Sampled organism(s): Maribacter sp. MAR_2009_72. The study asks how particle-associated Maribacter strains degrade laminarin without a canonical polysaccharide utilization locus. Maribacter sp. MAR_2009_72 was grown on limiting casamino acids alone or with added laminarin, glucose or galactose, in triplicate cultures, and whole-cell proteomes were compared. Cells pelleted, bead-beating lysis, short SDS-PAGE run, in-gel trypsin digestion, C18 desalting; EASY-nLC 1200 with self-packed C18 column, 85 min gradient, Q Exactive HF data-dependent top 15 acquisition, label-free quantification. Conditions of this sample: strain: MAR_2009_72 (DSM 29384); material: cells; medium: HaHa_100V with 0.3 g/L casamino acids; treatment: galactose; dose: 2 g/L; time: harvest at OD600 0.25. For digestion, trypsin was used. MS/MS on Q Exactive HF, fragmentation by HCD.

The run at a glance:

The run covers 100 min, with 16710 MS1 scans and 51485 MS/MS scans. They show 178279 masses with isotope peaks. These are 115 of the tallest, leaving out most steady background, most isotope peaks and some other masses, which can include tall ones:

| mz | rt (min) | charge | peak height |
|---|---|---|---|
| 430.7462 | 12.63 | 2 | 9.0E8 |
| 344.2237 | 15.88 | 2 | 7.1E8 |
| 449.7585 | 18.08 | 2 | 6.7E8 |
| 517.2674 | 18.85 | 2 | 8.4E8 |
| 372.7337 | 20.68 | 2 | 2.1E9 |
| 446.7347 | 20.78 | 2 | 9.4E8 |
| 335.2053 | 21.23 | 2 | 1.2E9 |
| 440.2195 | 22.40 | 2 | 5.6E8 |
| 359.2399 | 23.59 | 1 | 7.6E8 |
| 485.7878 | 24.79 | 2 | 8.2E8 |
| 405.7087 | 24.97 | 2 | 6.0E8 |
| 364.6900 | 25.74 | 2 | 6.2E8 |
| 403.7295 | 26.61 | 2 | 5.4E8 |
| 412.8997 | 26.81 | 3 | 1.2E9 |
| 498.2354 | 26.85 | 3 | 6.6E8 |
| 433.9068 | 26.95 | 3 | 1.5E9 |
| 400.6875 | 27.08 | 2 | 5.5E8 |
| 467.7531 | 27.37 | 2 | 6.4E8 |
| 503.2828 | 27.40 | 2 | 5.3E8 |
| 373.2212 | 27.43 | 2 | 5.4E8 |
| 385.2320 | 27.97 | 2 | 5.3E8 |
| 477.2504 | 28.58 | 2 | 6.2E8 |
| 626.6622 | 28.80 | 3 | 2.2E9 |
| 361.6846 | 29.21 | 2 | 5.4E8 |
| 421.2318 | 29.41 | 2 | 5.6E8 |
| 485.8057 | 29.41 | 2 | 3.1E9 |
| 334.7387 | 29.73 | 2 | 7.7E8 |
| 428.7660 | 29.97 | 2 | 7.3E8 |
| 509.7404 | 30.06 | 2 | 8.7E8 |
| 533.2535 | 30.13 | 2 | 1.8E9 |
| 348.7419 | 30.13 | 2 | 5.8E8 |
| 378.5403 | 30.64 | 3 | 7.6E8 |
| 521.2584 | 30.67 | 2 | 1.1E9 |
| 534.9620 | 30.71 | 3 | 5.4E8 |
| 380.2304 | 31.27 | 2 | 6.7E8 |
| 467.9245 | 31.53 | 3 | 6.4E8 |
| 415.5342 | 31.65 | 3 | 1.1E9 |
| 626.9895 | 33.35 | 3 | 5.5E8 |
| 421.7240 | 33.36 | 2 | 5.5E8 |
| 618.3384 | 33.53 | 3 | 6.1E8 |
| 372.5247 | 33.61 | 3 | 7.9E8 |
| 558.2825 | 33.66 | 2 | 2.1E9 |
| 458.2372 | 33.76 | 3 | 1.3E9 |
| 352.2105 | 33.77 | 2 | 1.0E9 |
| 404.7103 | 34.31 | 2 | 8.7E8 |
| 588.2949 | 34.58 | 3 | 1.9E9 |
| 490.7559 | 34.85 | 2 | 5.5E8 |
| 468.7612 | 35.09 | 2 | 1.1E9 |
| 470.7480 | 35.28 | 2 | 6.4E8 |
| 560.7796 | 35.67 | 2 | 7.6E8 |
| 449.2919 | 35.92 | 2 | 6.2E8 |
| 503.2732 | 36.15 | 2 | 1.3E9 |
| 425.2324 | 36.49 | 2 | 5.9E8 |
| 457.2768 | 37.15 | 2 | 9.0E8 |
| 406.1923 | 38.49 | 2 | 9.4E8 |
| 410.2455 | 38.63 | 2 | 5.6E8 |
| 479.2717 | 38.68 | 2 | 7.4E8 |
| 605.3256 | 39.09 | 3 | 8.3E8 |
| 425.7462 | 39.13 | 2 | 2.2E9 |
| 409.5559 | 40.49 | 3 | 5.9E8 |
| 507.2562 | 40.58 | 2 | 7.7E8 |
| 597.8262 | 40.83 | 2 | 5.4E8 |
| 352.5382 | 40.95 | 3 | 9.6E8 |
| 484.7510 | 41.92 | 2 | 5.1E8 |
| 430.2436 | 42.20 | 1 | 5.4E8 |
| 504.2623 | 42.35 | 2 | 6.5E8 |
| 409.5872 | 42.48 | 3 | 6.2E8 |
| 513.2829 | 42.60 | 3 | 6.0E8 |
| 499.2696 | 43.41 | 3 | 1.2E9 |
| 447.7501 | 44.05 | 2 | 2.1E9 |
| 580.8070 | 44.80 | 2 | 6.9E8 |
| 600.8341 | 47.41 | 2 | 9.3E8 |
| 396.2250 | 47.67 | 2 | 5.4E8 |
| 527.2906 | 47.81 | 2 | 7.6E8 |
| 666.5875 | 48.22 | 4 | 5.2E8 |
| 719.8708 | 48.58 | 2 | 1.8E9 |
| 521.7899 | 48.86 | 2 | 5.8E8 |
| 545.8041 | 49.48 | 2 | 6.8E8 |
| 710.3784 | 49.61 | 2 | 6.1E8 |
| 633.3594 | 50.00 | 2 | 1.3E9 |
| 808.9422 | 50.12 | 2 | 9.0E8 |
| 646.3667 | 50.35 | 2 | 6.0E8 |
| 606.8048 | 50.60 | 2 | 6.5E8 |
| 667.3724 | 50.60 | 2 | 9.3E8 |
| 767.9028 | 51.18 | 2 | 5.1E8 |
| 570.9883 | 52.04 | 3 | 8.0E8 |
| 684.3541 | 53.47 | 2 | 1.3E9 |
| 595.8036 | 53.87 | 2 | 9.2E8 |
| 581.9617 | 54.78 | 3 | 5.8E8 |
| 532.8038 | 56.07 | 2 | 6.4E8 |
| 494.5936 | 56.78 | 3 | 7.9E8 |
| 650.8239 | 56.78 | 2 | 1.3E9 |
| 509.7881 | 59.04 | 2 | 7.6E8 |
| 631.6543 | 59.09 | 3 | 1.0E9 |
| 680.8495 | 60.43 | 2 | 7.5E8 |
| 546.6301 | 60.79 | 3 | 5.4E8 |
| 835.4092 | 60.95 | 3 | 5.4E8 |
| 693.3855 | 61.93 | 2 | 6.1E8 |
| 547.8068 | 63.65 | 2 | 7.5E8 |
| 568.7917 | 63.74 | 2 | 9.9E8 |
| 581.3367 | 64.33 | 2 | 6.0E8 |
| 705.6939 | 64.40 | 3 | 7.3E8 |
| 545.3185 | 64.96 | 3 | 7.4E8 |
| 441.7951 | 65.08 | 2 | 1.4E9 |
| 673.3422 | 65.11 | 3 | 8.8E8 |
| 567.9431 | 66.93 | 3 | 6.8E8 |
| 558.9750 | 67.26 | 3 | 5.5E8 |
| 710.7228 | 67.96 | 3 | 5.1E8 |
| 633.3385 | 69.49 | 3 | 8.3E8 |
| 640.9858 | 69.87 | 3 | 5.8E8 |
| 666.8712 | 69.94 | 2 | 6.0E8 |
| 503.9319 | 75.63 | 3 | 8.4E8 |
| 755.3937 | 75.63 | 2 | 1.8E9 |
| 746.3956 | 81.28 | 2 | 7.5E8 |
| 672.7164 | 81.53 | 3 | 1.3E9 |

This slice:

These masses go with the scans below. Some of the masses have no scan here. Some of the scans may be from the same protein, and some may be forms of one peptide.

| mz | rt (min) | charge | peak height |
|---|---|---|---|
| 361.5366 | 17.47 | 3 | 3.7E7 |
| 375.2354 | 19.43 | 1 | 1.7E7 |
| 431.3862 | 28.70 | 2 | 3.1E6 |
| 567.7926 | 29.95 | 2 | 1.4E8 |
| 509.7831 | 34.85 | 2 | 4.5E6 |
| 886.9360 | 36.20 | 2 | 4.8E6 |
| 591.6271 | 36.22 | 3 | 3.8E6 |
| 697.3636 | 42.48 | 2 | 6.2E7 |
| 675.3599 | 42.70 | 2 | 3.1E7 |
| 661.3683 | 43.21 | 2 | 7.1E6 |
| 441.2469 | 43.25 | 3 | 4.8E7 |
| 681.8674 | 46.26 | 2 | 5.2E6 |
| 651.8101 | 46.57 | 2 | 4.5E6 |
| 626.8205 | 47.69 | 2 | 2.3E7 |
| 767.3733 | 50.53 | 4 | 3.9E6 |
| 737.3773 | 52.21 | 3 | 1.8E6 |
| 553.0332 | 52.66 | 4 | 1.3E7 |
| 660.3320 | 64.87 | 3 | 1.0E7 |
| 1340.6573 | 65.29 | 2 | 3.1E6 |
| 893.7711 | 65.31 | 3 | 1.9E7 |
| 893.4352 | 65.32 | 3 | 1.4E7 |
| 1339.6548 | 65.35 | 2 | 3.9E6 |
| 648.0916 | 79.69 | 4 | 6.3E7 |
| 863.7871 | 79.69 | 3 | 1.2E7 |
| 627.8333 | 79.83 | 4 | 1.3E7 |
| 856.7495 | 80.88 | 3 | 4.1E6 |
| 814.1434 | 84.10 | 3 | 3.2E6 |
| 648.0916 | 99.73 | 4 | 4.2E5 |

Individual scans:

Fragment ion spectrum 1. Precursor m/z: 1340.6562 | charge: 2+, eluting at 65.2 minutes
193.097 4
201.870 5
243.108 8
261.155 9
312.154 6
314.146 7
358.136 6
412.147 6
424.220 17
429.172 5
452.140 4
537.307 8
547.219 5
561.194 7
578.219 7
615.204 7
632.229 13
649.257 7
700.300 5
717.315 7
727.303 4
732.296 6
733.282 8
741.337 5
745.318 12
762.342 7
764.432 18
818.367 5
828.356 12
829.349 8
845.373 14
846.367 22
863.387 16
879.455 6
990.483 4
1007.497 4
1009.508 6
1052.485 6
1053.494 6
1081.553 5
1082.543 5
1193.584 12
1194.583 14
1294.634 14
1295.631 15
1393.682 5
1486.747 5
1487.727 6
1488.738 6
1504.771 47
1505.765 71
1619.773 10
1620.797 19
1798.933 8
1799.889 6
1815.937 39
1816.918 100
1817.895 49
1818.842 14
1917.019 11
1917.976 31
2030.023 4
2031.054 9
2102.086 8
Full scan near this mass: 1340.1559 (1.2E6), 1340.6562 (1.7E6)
Peak assignments: y2 at 261.16; y3 at 424.22; y4 at 537.31; y7 at 764.43; y8 at 879.46; y9 at 1007.50; y11 at 1193.58; y12 at 1294.63; y14 at 1504.77; y15 at 1619.77; y17 at 1815.94; y19 at 2030.02; b5 at 578.22; b6 at 649.26; b7 at 762.34; b8 at 863.39; y9-17 at 990.48; y14-18 at 1486.75; y14-17 at 1487.73; b5-17 at 561.19; b6-17 at 632.23; b7-17 at 745.32; b8-18 at 845.37; b8-17 at 846.37; a2 at 193.10; int. PVD at 312.15; int. NQA at 314.15; int. DNQ at 358.14; int. DNQA at 429.17; y11+i at 1194.58; y12+i at 1295.63; y14-17+i at 1488.74; y14+i at 1505.77
Best hit: GYDNQALTPVDPITGEQDGGLIYNK at M+2 (98%)

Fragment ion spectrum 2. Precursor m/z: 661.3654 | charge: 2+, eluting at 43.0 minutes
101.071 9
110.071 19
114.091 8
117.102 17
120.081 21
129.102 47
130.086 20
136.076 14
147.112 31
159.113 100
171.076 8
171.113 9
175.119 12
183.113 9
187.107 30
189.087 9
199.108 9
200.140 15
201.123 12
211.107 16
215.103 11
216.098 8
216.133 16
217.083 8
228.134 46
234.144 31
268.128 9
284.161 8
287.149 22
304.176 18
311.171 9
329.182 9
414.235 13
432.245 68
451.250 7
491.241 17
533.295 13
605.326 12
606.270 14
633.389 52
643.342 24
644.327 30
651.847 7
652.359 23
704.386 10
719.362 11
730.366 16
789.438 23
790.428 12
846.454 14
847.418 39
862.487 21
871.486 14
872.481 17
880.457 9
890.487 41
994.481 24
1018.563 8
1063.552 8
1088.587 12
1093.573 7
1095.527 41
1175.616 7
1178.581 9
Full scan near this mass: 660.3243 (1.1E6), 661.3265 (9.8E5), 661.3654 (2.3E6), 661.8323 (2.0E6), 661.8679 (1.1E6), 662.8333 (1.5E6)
Peak assignments: y1 at 147.11; y2 at 234.14; y4 at 432.25; y5 at 533.30; y8 at 871.49; y9 at 1018.56; b2 at 304.18; b3 at 451.25; b6 at 789.44; b7 at 890.49; b9 at 1088.59; b10 at 1175.62; y1-18 at 129.10; y1-17 at 130.09; y2-18 at 216.13; y4-18 at 414.24; y6-18 at 643.34; y6-17 at 644.33; b2-17 at 287.15; b7-18 at 872.48; a7 at 862.49; p-18^2 at 652.36; Imm-Q at 101.07; Imm-F at 120.08
Best hit: FRFPLQTPTSK (99%)
Protein: asparagine synthase (glutamine-hydrolyzing) (SAMN05192540_2099, A0A1H4NY96, Maribacter dokdonensis)

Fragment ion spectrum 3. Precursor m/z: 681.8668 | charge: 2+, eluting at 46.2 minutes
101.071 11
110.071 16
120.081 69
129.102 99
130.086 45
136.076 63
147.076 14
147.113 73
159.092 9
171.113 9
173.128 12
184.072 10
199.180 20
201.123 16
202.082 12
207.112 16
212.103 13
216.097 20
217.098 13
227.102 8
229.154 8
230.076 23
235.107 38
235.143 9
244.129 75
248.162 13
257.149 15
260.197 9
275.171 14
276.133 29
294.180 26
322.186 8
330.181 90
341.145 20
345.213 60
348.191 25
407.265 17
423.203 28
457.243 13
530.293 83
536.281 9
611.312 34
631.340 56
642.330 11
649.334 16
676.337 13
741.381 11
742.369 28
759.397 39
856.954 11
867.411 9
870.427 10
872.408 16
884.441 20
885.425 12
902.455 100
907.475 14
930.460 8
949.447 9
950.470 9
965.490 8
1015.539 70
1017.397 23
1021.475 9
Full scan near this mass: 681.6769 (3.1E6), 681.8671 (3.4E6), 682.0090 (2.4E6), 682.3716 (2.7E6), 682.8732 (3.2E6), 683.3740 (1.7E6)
Peak assignments: y1 at 147.11; y3 at 275.17; y6 at 530.29; y7 at 631.34; y8 at 759.40; y9 at 902.46; y10 at 1015.54; b2 at 235.11; b3 at 348.19; y1-18 at 129.10; y1-17 at 130.09; y2-17 at 201.12; y8-18 at 741.38; y8-17 at 742.37; y9-18 at 884.44; y9-17 at 885.43; b2-18 at 217.10; b3-18 at 330.18; a2 at 207.11; int. SAG at 216.10; int. IE(me)-28 at 229.15; int. IE(me) at 257.15; Imm-Q at 101.07; Imm-F at 120.08
Best hit: FSIIE(me)QTPSAGAK (90%)

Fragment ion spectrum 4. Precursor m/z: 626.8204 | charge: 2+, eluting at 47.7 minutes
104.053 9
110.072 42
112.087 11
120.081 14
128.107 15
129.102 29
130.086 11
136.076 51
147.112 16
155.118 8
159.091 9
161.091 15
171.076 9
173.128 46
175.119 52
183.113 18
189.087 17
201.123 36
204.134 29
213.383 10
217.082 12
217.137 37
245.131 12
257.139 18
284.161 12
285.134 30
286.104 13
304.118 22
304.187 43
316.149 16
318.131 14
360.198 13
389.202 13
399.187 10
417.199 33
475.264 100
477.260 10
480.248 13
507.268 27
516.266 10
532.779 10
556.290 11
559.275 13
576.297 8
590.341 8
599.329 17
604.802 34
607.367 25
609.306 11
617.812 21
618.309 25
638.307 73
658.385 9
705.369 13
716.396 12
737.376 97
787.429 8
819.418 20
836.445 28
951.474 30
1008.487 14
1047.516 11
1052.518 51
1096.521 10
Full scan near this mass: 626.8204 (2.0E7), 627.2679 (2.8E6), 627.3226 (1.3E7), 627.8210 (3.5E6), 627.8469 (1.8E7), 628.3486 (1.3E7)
Peak assignments: y1 at 175.12; y3 at 360.20; y4 at 507.27; y5 at 638.31; y6 at 737.38; y7 at 836.45; y8 at 951.47; y9 at 1052.52; b2 at 201.12; b4 at 417.20; b5 at 516.27; y7-17 at 819.42; b2-18 at 183.11; b3-18 at 284.16; b4-18 at 399.19; a2 at 173.13; a4 at 389.20; p-18^2 at 617.81; p-17^2 at 618.31; int. TD-28 at 189.09; int. TD at 217.08; int. TDV at 316.15; int. TTD at 318.13; Imm-M at 104.05; Imm-R-17 at 112.09; Imm-F at 120.08
Best hit: VTTDVVMFANR (99%)

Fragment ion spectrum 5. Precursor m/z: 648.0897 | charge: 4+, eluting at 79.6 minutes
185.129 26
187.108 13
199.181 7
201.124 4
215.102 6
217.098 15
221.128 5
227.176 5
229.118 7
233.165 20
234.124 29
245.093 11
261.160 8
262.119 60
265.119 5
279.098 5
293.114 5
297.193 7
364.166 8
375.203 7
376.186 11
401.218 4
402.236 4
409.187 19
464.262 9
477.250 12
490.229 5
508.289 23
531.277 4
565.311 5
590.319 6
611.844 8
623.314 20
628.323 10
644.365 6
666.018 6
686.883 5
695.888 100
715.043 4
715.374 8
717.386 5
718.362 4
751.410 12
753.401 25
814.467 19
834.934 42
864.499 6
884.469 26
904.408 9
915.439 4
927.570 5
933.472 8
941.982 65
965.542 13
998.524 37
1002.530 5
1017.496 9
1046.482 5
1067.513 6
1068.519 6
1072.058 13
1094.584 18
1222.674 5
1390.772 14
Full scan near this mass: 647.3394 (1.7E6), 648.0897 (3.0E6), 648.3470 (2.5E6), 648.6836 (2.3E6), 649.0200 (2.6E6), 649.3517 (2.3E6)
Peak assignments: y4 at 508.29; y5 at 623.31; y6 at 751.41; y7 at 864.50; y8 at 965.54; y9 at 1094.58; y10 at 1222.67; y10^2 at 611.84; y12 at 1390.77; y12^2 at 695.89; y12^3 at 464.26; y13^2 at 753.40; y14^2 at 834.93; y15^2 at 884.47; y16^2 at 941.98; y16^3 at 628.32; y17^2 at 998.52; y17^3 at 666.02; y18^2 at 1072.06; y18^3 at 715.04; b2 at 185.13; y12-18^2 at 686.88; y16-17^2 at 933.47; int. DV-28 at 187.11; int. LD-28 at 201.12; int. DV at 215.10; int. LD at 229.12; int. LF-28 at 233.17; int. FN-28 at 234.12; int. LF at 261.16; int. FN at 262.12; int. YD at 279.10; int. PAK at 297.19; int. LFN at 375.20; int. FLD at 376.19; int. FNF at 409.19; int. NFLD at 490.23; y18^3+i at 715.37
Best hit: ALFNFLDVYDPAKETLKDYLGR at M+1 (90%) / ALFN(deam)FLDVYDPAKETLKDYLGR (10%)

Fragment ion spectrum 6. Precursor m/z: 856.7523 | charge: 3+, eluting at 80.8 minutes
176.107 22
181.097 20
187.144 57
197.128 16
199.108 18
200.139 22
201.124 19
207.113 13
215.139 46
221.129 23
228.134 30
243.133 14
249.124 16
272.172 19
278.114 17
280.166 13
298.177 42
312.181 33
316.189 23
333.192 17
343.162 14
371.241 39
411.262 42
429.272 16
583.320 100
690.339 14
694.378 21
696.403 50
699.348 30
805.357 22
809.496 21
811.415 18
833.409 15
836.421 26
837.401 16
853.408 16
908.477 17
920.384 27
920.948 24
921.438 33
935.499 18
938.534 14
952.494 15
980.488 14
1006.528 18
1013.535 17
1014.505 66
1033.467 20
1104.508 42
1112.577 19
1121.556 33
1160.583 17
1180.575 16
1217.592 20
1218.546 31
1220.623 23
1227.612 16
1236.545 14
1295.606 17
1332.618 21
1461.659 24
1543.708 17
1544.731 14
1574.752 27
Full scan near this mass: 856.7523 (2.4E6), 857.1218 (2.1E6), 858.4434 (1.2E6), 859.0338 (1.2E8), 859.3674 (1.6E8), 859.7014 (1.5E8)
Peak assignments: y2 at 272.17; y3 at 371.24; y5 at 583.32; y6 at 696.40; y7 at 809.50; y8 at 938.53; y11 at 1227.61; b2 at 228.13; b3 at 343.16; b6 at 690.34; b7 at 853.41; a2 at 200.14
Best hit: NLDYLAYIENMDSSEILPDVPR at M+1 (95%)

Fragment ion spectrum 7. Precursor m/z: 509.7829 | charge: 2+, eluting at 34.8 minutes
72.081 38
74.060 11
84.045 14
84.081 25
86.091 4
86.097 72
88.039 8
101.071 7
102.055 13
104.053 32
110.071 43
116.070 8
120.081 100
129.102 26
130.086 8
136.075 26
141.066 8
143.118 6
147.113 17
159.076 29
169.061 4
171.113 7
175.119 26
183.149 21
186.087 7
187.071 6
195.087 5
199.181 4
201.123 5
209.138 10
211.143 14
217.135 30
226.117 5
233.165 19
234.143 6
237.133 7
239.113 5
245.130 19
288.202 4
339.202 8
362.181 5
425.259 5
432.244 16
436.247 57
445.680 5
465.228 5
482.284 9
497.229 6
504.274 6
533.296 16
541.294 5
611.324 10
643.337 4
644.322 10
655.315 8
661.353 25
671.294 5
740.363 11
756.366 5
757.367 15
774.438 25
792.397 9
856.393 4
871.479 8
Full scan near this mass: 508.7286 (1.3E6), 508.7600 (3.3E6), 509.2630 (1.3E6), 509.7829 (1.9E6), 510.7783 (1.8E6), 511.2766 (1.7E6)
Compared with scan 2, the neutral mass is about 303.17 Da lighter. Shared peaks include that scan's y1, y2, y4, y5 and y8.
Peak assignments: y1 at 147.11; y2 at 234.14; y4 at 432.24; y5 at 533.30; y6 at 661.35; y7 at 774.44; y8 at 871.48; y8^2 at 436.25; b2 at 245.13; y1-18 at 129.10; y1-17 at 130.09; y6-18 at 643.34; y6-17 at 644.32; a2 at 217.14; int. PL-28 at 183.15; int. PL at 211.14; int. PLQ at 339.20; Imm-T at 74.06; Imm-Q-17 at 84.05; Imm-K-17 at 84.08; Imm-L/I at 86.10; Imm-Q at 101.07; Imm-F at 120.08
Best hit: FPLQTPTSK (99%)
Protein: asparagine synthase (glutamine-hydrolyzing) (SAMN05192540_2099, A0A1H4NY96, Maribacter dokdonensis)

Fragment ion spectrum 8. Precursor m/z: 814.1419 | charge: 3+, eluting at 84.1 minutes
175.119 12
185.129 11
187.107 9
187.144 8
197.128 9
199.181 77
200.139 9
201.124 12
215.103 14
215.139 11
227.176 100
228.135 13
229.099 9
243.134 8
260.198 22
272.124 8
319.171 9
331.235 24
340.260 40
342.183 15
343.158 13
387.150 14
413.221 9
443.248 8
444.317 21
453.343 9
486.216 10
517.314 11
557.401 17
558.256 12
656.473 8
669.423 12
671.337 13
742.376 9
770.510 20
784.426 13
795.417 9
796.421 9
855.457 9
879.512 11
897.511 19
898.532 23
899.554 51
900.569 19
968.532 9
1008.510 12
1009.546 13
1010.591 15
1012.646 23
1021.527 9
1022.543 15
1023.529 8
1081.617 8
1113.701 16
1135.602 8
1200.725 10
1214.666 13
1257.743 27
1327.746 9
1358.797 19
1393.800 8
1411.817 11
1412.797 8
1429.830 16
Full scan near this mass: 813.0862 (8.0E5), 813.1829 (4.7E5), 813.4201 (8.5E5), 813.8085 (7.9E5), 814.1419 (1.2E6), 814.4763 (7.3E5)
Peak assignments: y2 at 260.20; y3 at 331.24; y4 at 444.32; y5 at 557.40; y6 at 656.47; y7 at 770.51; y8 at 899.55; y9 at 1012.65; y10 at 1113.70; y11 at 1200.73; y12 at 1257.74; y13 at 1358.80; y14 at 1429.83; b2 at 227.18; b3 at 340.26; b4 at 453.34; b6 at 669.42; b8 at 897.51; b9 at 1010.59; b10 at 1081.62; y14-18 at 1411.82; y14-17 at 1412.80; b8-18 at 879.51; a2 at 199.18; int. LA at 185.13; int. LT-28 at 187.14; int. LT-18 at 197.13; int. LT at 215.14; int. PM at 229.10; int. LE at 243.13; int. PML at 342.18; int. PMLA at 413.22; int. ILTD at 443.25
Best hit: ILILTDPMLATGSTLENVLLALK at M+1 (99%)

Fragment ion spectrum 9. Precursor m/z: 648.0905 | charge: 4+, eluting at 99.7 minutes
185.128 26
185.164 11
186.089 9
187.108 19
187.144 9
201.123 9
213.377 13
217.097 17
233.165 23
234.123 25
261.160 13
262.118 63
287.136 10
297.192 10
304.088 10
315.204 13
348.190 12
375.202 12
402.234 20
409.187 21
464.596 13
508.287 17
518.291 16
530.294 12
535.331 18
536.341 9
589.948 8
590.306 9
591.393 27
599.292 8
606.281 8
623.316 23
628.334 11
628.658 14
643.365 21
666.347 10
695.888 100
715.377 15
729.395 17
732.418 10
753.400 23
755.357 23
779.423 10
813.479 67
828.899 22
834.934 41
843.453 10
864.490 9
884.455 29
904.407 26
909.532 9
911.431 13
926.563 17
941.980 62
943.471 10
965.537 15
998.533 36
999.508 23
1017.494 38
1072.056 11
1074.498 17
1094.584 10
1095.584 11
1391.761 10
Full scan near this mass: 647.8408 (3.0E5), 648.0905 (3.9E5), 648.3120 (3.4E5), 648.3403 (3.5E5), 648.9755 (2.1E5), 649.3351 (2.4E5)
Peak assignments: y4 at 508.29; y5 at 623.32; y7 at 864.49; y8 at 965.54; y9 at 1094.58; y12^2 at 695.89; y13^2 at 753.40; y14^2 at 834.93; y16^2 at 941.98; y18^2 at 1072.06; b2 at 185.13; y5-17 at 606.28; int. PAK at 297.19; int. LFN at 375.20; int. FNF at 409.19; y9+i at 1095.58
Best hit: ALFNFLDVYDPAKETLKDYLGR at M+1 (95%)

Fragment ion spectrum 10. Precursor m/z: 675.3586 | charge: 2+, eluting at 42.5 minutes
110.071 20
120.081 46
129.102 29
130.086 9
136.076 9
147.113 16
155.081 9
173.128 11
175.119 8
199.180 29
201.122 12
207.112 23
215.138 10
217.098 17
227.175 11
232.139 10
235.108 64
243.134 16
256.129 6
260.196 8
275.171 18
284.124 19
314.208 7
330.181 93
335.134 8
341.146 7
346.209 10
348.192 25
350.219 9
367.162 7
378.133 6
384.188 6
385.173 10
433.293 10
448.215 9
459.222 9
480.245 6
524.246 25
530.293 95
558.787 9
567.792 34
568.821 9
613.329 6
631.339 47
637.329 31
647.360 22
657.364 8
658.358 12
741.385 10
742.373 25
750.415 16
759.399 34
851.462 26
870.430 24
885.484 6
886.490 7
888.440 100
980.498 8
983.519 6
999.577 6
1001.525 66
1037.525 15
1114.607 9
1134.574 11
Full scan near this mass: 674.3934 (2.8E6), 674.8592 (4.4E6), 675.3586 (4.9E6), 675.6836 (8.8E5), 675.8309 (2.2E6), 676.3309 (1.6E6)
Peak assignments: y1 at 147.11; y3 at 275.17; y4 at 346.21; y6 at 530.29; y7 at 631.34; y8 at 759.40; y9 at 888.44; y10 at 1001.53; y11 at 1114.61; b2 at 235.11; b3 at 348.19; y1-18 at 129.10; y1-17 at 130.09; y2-17 at 201.12; y7-18 at 613.33; y8-18 at 741.39; y8-17 at 742.37; y9-18 at 870.43; y10-18 at 983.52; b2-18 at 217.10; b3-18 at 330.18; a2 at 207.11; int. II-28 at 199.18; int. IE-28 at 215.14; int. II at 227.18; int. IE at 243.13; int. PSA at 256.13; int. SII at 314.21; int. PSAGA at 384.19; Imm-F at 120.08
Best hit: FSIIEQTPSAGAK at M+1 (99%)

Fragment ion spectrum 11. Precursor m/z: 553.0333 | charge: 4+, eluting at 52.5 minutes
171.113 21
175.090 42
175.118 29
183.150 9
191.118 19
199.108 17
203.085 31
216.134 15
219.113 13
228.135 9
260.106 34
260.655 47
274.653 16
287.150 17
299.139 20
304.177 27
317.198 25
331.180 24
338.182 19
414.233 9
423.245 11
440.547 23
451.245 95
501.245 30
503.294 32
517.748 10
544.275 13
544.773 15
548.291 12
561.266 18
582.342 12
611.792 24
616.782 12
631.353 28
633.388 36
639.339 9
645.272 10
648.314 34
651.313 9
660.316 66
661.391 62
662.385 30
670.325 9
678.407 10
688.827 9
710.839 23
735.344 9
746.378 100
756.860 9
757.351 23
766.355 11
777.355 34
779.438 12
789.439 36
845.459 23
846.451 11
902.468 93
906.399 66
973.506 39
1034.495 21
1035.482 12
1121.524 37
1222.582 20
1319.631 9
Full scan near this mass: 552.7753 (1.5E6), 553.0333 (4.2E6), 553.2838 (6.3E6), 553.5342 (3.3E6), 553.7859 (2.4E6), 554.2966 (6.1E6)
Against scan 2, this peptide measures about 887.39 Da heavier. The peaks in common include that scan's b2, b3 and b6. Moved by the same mass: scan 2's y1 to 1034.50 (y7 here), y2 to 1121.52 (y8 here), y4 to 1319.63 (y10 here).
Peak assignments: y1 at 175.12; y2 at 338.18; y3 at 501.25; y4 at 648.31; y5 at 777.36; y6 at 906.40; y7 at 1034.50; y7^2 at 517.75; y8 at 1121.52; y8^2 at 561.27; y9 at 1222.58; y9^2 at 611.79; y10 at 1319.63; y10^2 at 660.32; y10^3 at 440.55; y11^2 at 710.84; b2 at 304.18; b3 at 451.25; b4 at 548.29; b4^2 at 274.65; b6 at 789.44; y10-18^2 at 651.31; y12-17^2 at 766.36; b2-17 at 287.15; a3 at 423.25; int. TP-28 at 171.11; int. TP at 199.11; int. SK at 216.13; int. PTSK at 414.23
Best hit: FRFPLQTPTSKEEFYYR (99%)
Protein: asparagine synthase (glutamine-hydrolyzing) (SAMN05192540_2099, A0A1H4NY96, Maribacter dokdonensis)

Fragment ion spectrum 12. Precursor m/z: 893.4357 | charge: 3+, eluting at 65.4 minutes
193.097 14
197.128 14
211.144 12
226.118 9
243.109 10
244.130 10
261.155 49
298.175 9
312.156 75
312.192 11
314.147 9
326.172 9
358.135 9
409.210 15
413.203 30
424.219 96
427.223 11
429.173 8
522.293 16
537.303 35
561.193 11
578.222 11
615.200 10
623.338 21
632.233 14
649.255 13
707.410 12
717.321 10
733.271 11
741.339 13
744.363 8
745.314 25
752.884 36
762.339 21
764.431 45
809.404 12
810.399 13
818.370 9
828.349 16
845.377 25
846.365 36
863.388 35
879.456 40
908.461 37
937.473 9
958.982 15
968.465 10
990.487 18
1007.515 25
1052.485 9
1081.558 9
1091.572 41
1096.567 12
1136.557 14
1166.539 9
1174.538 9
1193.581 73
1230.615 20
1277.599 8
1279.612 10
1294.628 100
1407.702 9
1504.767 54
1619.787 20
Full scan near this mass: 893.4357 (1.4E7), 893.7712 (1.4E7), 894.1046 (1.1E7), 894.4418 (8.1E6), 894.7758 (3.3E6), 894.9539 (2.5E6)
Peak assignments: y2 at 261.16; y3 at 424.22; y4 at 537.30; y6 at 707.41; y7 at 764.43; y8 at 879.46; y9 at 1007.52; y10 at 1136.56; y11 at 1193.58; y12 at 1294.63; y13 at 1407.70; y14 at 1504.77; y14^2 at 752.88; y15 at 1619.79; y15^2 at 810.40; y17^2 at 908.46; y18^2 at 958.98; b5 at 578.22; b6 at 649.26; b7 at 762.34; b8 at 863.39; b11 at 1174.54; y2-17 at 244.13; y9-17 at 990.49; y12-17 at 1277.60; b5-17 at 561.19; b6-17 at 632.23; b7-17 at 745.31; b8-18 at 845.38; b8-17 at 846.37; a2 at 193.10; int. PV at 197.13; int. PI at 211.14; int. NQ at 243.11; int. TPV at 298.18; int. PVD at 312.16; int. LTP at 312.19; int. NQA at 314.15; int. DPI at 326.17; int. DNQ at 358.14; int. PVDP at 409.21; int. TPVD at 413.20; int. DNQA at 429.17; int. PVDPI at 522.29; int. PVDPIT at 623.34
Best hit: GYDNQALTPVDPITGEQDGGLIYNK (99%)

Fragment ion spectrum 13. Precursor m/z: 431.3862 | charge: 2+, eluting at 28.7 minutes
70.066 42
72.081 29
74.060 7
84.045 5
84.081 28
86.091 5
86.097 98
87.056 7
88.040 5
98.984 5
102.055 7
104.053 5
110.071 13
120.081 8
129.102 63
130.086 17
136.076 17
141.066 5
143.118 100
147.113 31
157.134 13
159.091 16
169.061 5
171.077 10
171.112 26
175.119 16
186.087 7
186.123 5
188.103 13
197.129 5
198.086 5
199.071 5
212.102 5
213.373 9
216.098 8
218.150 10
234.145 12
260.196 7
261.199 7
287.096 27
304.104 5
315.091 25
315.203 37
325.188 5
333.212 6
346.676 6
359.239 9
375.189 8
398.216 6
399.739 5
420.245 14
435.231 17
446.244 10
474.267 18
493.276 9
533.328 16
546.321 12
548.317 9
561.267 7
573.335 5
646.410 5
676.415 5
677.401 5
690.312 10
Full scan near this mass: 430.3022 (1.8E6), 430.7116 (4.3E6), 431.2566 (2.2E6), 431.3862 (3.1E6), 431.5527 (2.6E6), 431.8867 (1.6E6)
Peak assignments: none made
Best hit: no peptide assigned

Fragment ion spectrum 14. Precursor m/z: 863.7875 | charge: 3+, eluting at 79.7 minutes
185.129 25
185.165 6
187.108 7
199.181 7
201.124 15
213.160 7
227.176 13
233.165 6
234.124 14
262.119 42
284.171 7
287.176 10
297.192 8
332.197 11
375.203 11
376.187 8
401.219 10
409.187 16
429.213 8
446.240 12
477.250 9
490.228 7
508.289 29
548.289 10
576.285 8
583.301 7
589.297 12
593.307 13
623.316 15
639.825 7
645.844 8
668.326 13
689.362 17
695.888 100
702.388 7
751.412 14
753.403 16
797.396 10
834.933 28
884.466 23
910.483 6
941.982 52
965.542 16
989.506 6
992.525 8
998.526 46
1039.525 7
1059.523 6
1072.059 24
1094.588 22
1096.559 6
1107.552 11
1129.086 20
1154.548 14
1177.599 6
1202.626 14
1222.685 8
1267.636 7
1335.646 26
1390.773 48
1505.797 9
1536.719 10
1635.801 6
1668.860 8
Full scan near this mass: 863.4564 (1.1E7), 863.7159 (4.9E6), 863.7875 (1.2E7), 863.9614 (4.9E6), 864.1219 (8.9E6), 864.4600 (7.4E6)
Peak assignments: y4 at 508.29; y5 at 623.32; y6 at 751.41; y8 at 965.54; y9 at 1094.59; y10 at 1222.69; y12 at 1390.77; y12^2 at 695.89; y13 at 1505.80; y13^2 at 753.40; y14 at 1668.86; y14^2 at 834.93; y15^2 at 884.47; y16^2 at 941.98; y17^2 at 998.53; y18^2 at 1072.06; y19^2 at 1129.09; b2 at 185.13; b3 at 332.20; b4 at 446.24; b5 at 593.31; b4-17 at 429.21; b5-17 at 576.29; b6-17 at 689.36; int. FN-28 at 234.12; int. FN at 262.12; int. PAK at 297.19; int. LFN at 375.20; int. FLD at 376.19; int. FNF at 409.19; int. NFLD at 490.23
Best hit: ALFNFLDVYDPAKETLKDYLGR at M+1 (99%)

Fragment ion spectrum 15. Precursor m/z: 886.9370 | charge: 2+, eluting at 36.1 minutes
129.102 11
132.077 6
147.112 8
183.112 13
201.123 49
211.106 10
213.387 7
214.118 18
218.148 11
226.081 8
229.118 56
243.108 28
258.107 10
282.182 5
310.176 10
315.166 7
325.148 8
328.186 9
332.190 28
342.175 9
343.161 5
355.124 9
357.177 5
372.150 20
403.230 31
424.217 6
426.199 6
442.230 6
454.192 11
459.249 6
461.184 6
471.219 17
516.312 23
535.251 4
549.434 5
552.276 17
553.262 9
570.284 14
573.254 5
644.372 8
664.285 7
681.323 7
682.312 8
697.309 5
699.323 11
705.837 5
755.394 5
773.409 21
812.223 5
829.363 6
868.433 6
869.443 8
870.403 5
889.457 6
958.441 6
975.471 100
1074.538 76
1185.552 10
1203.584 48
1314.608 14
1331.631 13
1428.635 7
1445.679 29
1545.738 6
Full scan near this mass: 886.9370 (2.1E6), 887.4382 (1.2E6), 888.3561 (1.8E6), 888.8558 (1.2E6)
Peak assignments: y1 at 147.11; y2 at 218.15; y3 at 332.19; y4 at 403.23; y5 at 516.31; y6 at 644.37; y7 at 773.41; y9 at 975.47; y10 at 1074.54; y11 at 1203.58; y12 at 1331.63; y13 at 1445.68; b2 at 229.12; b3 at 328.19; b4 at 442.23; b5 at 570.28; b6 at 699.32; y1-18 at 129.10; y3-17 at 315.17; y7-18 at 755.39; y9-17 at 958.44; y11-18 at 1185.55; y12-17 at 1314.61; y13-17 at 1428.64; b2-18 at 211.11; b3-18 at 310.18; b4-18 at 424.22; b5-18 at 552.28; b5-17 at 553.26; b6-18 at 681.32; b6-17 at 682.31; a2 at 201.12; int. VN at 214.12; int. NQ at 243.11; int. QE at 258.11; int. VNQ at 342.18; int. QEV at 357.18; int. NQE at 372.15; int. VNQE at 471.22
Best hit: EVVNQEVSDEQLANAK (99%)
Protein: asparagine synthase (glutamine-hydrolyzing) (SAMN05192540_2099, A0A1H4NY96, Maribacter dokdonensis)

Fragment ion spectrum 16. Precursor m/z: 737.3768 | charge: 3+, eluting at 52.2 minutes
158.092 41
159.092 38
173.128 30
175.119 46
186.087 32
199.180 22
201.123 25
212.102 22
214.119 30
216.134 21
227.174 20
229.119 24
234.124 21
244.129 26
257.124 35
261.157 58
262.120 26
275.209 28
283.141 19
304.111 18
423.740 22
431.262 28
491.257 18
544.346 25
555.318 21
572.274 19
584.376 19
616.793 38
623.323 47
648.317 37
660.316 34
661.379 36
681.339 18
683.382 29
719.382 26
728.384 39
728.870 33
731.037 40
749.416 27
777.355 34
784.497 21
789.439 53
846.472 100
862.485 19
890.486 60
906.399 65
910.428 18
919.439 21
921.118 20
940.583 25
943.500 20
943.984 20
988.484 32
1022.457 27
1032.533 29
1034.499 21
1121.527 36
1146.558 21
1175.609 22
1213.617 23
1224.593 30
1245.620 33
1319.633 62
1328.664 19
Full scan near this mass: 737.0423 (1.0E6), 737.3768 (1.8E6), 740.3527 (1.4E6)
Peak assignments: y1 at 175.12; y4 at 648.32; y5 at 777.36; y6 at 906.40; y7 at 1034.50; y8 at 1121.53; y10 at 1319.63; y10^2 at 660.32; b5 at 661.38; b6 at 789.44; b7 at 890.49; b10 at 1175.61; y1-17 at 158.09; p-18^3 at 731.04
Best hit: FRFPLQTPTSKEEFYYR at M+1 (99%)
Protein: asparagine synthase (glutamine-hydrolyzing) (SAMN05192540_2099, A0A1H4NY96, Maribacter dokdonensis)

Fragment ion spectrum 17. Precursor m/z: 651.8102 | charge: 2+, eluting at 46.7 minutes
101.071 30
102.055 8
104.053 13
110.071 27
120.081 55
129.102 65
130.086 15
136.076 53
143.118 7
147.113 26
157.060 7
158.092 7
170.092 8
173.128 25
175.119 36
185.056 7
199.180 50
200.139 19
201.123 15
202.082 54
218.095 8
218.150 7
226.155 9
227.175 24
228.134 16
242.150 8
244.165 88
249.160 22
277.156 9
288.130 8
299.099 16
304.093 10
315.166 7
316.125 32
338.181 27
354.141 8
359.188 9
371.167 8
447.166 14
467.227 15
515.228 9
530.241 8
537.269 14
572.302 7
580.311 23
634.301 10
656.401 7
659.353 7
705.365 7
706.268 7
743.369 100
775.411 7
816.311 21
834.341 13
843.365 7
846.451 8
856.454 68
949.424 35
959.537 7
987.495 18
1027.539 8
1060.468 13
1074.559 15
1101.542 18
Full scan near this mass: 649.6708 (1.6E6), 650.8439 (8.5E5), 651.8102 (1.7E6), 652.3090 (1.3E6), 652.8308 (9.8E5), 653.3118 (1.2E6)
Peak assignments: y1 at 175.12; y2 at 338.18; y3 at 467.23; y4 at 580.31; y5 at 743.37; y6 at 856.45; y7 at 987.50; y8 at 1101.54; b2 at 202.08; b3 at 316.13; b4 at 447.17; y1-17 at 158.09; b2-17 at 185.06; b3-17 at 299.10; a3 at 288.13; Imm-E at 102.06; Imm-M at 104.05; Imm-Y at 136.08
Best hit: SNNMIYIEYR (99%)

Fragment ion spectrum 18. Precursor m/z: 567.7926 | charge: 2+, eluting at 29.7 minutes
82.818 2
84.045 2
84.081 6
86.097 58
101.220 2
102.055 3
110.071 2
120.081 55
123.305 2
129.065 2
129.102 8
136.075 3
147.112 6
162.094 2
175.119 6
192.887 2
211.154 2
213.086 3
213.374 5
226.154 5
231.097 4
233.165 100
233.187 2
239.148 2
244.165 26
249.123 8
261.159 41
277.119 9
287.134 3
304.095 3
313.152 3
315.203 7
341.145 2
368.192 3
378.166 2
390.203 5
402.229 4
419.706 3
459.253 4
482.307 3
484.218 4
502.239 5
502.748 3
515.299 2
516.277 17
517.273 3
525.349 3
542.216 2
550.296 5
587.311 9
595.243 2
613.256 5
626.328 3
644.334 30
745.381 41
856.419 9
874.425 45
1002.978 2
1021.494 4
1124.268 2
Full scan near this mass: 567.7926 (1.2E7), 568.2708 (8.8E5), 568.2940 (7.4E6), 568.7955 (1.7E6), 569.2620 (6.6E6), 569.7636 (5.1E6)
Peak assignments: y1 at 147.11; y6 at 745.38; y7 at 874.43; y8 at 1021.49; b2 at 261.16; b3 at 390.20; y1-18 at 129.10; y7-18 at 856.42; a2 at 233.17; int. FE-28 at 249.12; int. FE at 277.12; Imm-E-18 at 84.05; Imm-K-17 at 84.08; Imm-L/I at 86.10; Imm-E at 102.06; Imm-F at 120.08
Best hit: IFELNNQEK (45%)
Protein: Uncharacterized protein (CJ263_02465, A0A223V1T1, Maribacter cobaltidurans), if the peptide is right

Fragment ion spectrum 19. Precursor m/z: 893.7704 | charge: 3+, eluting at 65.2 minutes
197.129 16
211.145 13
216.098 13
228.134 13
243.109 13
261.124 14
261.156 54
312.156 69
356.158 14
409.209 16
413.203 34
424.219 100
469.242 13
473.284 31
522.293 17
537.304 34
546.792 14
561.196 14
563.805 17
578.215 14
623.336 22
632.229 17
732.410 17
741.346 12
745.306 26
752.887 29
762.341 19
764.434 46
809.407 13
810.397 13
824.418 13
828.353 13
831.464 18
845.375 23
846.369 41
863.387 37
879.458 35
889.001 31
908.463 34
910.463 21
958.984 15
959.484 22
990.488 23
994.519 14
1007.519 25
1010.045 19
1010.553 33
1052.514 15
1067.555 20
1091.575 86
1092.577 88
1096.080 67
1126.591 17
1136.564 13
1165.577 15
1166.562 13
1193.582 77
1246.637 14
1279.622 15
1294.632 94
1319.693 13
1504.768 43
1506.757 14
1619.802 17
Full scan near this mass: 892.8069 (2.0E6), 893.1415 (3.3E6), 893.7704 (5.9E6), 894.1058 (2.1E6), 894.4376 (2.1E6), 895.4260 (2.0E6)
Peak assignments: y2 at 261.16; y3 at 424.22; y4 at 537.30; y7 at 764.43; y8 at 879.46; y9 at 1007.52; y10 at 1136.56; y11 at 1193.58; y12 at 1294.63; y14 at 1504.77; y14^2 at 752.89; y15 at 1619.80; y15^2 at 810.40; y17^2 at 908.46; y18^2 at 958.98; b5 at 578.22; b7 at 762.34; b8 at 863.39; y9-17 at 990.49; b5-17 at 561.20; b6-17 at 632.23; b8-18 at 845.38; b8-17 at 846.37; int. PV at 197.13; int. PI at 211.15; int. GGL at 228.13; int. NQ at 243.11; int. PVD at 312.16; int. PVDP at 409.21; int. TPVD at 413.20; int. PVDPI at 522.29; y18^2+i at 959.48
Best hit: GYDNQALTPVDPITGEQDGGLIYNK at M+1 (99%)

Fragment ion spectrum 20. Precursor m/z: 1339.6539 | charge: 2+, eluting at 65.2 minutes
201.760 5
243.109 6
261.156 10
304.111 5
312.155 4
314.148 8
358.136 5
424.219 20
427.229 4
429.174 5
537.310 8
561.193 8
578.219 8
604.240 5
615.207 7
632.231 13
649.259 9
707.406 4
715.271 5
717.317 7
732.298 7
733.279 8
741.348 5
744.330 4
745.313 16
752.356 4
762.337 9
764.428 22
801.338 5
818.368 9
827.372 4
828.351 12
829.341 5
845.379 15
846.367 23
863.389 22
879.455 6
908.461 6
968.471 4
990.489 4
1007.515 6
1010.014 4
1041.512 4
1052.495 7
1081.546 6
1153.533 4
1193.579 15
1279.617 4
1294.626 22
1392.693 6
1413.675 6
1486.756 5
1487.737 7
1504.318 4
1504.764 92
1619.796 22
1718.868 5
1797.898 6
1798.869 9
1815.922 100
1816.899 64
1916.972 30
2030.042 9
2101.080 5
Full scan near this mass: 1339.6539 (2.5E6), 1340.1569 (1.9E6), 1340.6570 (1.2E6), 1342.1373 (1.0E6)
Same neutral mass as scan 12, at another charge and at about the same time. Recurring here: that scan's y7, y8, y9, y11, y12, y14, y15 and y17^2.
Peak assignments: y2 at 261.16; y3 at 424.22; y4 at 537.31; y6 at 707.41; y7 at 764.43; y8 at 879.46; y9 at 1007.52; y11 at 1193.58; y12 at 1294.63; y14 at 1504.76; y15 at 1619.80; y16 at 1718.87; y17 at 1815.92; y17^2 at 908.46; y18 at 1916.97; y19 at 2030.04; y20 at 2101.08; b5 at 578.22; b6 at 649.26; b7 at 762.34; b8 at 863.39; y9-17 at 990.49; y14-18 at 1486.76; y14-17 at 1487.74; y17-18 at 1797.90; y17-17 at 1798.87; b5-17 at 561.19; b6-17 at 632.23; b7-18 at 744.33; b7-17 at 745.31; b8-18 at 845.38; b8-17 at 846.37; b10-18 at 1041.51; int. NQ at 243.11; int. PVD at 312.16; int. NQA at 314.15; int. DNQ at 358.14; int. NQAL at 427.23; int. DNQA at 429.17
Best hit: GYDNQALTPVDPITGEQDGGLIYNK (99%)

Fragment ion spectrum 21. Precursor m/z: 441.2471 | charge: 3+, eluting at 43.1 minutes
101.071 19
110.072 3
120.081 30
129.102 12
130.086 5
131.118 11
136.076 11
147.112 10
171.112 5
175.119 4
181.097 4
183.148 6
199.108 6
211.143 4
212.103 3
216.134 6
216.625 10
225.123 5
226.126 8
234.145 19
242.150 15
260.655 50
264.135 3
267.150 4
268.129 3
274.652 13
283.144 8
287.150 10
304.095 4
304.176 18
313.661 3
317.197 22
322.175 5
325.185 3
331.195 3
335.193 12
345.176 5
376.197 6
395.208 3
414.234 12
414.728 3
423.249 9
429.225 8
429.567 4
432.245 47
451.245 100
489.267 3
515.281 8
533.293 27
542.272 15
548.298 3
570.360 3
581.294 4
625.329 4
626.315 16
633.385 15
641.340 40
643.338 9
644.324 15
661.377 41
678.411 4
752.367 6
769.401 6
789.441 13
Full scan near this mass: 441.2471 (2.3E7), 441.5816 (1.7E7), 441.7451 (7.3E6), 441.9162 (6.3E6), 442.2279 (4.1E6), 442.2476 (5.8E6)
Same neutral mass as scan 2, at another charge and at about the same time. Shared peaks include that scan's b2, b3, b6, y1, y2, y4 and y5.
Peak assignments: y1 at 147.11; y2 at 234.15; y3 at 335.19; y4 at 432.25; y4^2 at 216.63; y5 at 533.29; y5^2 at 267.15; b2 at 304.18; b3 at 451.25; b3^2 at 226.13; b4 at 548.30; b4^2 at 274.65; b5 at 661.38; b5^2 at 331.20; b6 at 789.44; y1-18 at 129.10; y1-17 at 130.09; y2-18 at 216.13; y4-18 at 414.23; y5-18 at 515.28; y6-18 at 643.34; y6-17 at 644.32; y6-18^2 at 322.18; b2-17 at 287.15; a3 at 423.25; a5 at 633.39; int. TP-28 at 171.11; int. TP-18 at 181.10; int. PL-28 at 183.15; int. TP at 199.11; int. PL at 211.14; int. LQ at 242.15; Imm-Q at 101.07; Imm-F at 120.08
Best hit: FRFPLQTPTSK (99%)
Protein: asparagine synthase (glutamine-hydrolyzing) (SAMN05192540_2099, A0A1H4NY96, Maribacter dokdonensis)

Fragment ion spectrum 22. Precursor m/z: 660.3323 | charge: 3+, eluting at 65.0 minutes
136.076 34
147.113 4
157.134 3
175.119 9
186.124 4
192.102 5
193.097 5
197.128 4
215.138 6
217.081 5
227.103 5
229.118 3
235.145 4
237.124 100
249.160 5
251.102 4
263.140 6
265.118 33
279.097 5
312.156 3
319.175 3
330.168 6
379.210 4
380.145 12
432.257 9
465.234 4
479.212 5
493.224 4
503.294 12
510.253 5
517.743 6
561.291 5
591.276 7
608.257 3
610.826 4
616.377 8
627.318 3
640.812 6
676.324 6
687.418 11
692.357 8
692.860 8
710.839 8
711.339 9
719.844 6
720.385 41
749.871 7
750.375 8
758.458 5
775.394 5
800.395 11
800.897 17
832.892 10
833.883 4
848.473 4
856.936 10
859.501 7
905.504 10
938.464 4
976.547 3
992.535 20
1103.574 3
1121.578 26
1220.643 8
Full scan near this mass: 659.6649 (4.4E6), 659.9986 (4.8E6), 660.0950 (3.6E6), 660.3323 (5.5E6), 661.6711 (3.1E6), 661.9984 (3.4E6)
Peak assignments: y1 at 175.12; y3 at 379.21; y4 at 510.25; y6 at 720.39; y7 at 848.47; y8 at 905.50; y9 at 992.54; y10 at 1121.58; y10^2 at 561.29; y11 at 1220.64; y11^2 at 610.83; y12^2 at 692.36; y13^2 at 749.87; y14^2 at 800.40; y15^2 at 856.94; y16^2 at 938.46; b2 at 265.12; y4-17 at 493.22; y10-18 at 1103.57; a2 at 237.12; int. GK at 186.12; int. IT-18 at 197.13; int. IT at 215.14; int. TD at 217.08; int. VE at 229.12; int. YV-28 at 235.15; int. DY-28 at 251.10; int. YV at 263.14; int. DY at 279.10; int. ITD-18 at 312.16; int. ITD at 330.17; int. TDY at 380.15; int. TDYV at 479.21; Imm-Y at 136.08; y12^2+i at 692.86; y13^2+i at 750.38; y14^2+i at 800.90
Best hit: TYITDYVESGKPIMGFR at M+2 (99%)

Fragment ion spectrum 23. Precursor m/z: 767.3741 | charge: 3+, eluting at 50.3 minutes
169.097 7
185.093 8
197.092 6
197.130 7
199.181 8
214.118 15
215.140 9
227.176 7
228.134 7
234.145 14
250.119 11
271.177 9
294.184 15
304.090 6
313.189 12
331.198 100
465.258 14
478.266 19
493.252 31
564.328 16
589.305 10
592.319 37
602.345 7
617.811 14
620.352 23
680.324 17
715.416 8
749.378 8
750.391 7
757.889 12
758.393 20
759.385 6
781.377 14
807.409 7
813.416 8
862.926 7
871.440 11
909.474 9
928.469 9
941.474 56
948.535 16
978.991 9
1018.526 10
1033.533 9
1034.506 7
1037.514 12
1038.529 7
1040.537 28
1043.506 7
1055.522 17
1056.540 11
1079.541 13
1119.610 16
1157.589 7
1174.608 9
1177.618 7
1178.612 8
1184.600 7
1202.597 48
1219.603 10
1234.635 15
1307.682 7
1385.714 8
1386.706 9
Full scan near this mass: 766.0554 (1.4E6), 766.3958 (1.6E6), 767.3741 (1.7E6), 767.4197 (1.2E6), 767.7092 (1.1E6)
Peak assignments: y2 at 294.18; y6 at 680.32; y7 at 781.38; y8 at 909.47; y9 at 1056.54; y10 at 1157.59; y12 at 1385.71; y14^2 at 807.41; y15^2 at 871.44; y16^2 at 928.47; y17^2 at 978.99; y18^2 at 1043.51; b2 at 214.12; y9-18 at 1038.53; y15-17^2 at 862.93; y18-18^2 at 1034.51; b2-17 at 197.09; y12+i at 1386.71
Best hit: VNETNQEVDLTFKTPSSDFK at M+1 (99%)

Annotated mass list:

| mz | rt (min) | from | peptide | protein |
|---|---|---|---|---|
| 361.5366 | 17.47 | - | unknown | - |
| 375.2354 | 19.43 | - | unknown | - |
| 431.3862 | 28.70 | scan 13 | unknown | - |
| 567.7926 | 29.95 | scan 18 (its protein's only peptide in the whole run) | IFELNNQEK (only a guess) | Uncharacterized protein (A0A223V1T1), if the peptide is right (rests on one peptide) |
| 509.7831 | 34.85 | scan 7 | FPLQTPTSK | asparagine synthase (glutamine-hydrolyzing) (A0A1H4NY96) |
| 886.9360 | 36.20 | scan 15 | EVVNQEVSDEQLANAK | asparagine synthase (glutamine-hydrolyzing) (A0A1H4NY96) |
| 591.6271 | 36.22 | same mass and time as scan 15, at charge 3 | EVVNQEVSDEQLANAK | asparagine synthase (glutamine-hydrolyzing) (A0A1H4NY96) |
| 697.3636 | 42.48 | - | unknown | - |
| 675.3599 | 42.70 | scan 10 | FSIIEQTPSAGAK at M+1 | - |
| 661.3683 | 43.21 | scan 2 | FRFPLQTPTSK | asparagine synthase (glutamine-hydrolyzing) (A0A1H4NY96) |
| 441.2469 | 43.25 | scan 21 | FRFPLQTPTSK | asparagine synthase (glutamine-hydrolyzing) (A0A1H4NY96) |
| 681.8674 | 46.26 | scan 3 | FSIIE(me)QTPSAGAK | - |
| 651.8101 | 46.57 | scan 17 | SNNMIYIEYR | - |
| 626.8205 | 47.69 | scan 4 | VTTDVVMFANR | - |
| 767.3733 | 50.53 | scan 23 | VNETNQEVDLTFKTPSSDFK at M+1 | - |
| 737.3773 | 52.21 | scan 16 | FRFPLQTPTSKEEFYYR at M+1 | asparagine synthase (glutamine-hydrolyzing) (A0A1H4NY96) |
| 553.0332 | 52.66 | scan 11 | FRFPLQTPTSKEEFYYR | asparagine synthase (glutamine-hydrolyzing) (A0A1H4NY96) |
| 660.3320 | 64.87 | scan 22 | TYITDYVESGKPIMGFR at M+2 | - |
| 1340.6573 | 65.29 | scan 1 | GYDNQALTPVDPITGEQDGGLIYNK at M+2 | - |
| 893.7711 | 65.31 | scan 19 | GYDNQALTPVDPITGEQDGGLIYNK at M+1 | - |
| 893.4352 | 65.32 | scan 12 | GYDNQALTPVDPITGEQDGGLIYNK | - |
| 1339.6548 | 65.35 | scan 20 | GYDNQALTPVDPITGEQDGGLIYNK | - |
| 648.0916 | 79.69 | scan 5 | ALFNFLDVYDPAKETLKDYLGR at M+1 | - |
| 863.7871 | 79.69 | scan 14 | ALFNFLDVYDPAKETLKDYLGR at M+1 | - |
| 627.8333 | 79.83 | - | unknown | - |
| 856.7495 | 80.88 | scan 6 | NLDYLAYIENMDSSEILPDVPR at M+1 | - |
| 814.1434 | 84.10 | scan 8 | ILILTDPMLATGSTLENVLLALK at M+1 | - |
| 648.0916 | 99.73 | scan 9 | ALFNFLDVYDPAKETLKDYLGR at M+1 | - |

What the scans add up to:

- Scans 2, 7, 11, 15, 16 and 21: 4 peptides of asparagine synthase (glutamine-hydrolyzing) (SAMN05192540_2099, A0A1H4NY96, Maribacter dokdonensis). These scans cover residues 467-499 of its 557 residues.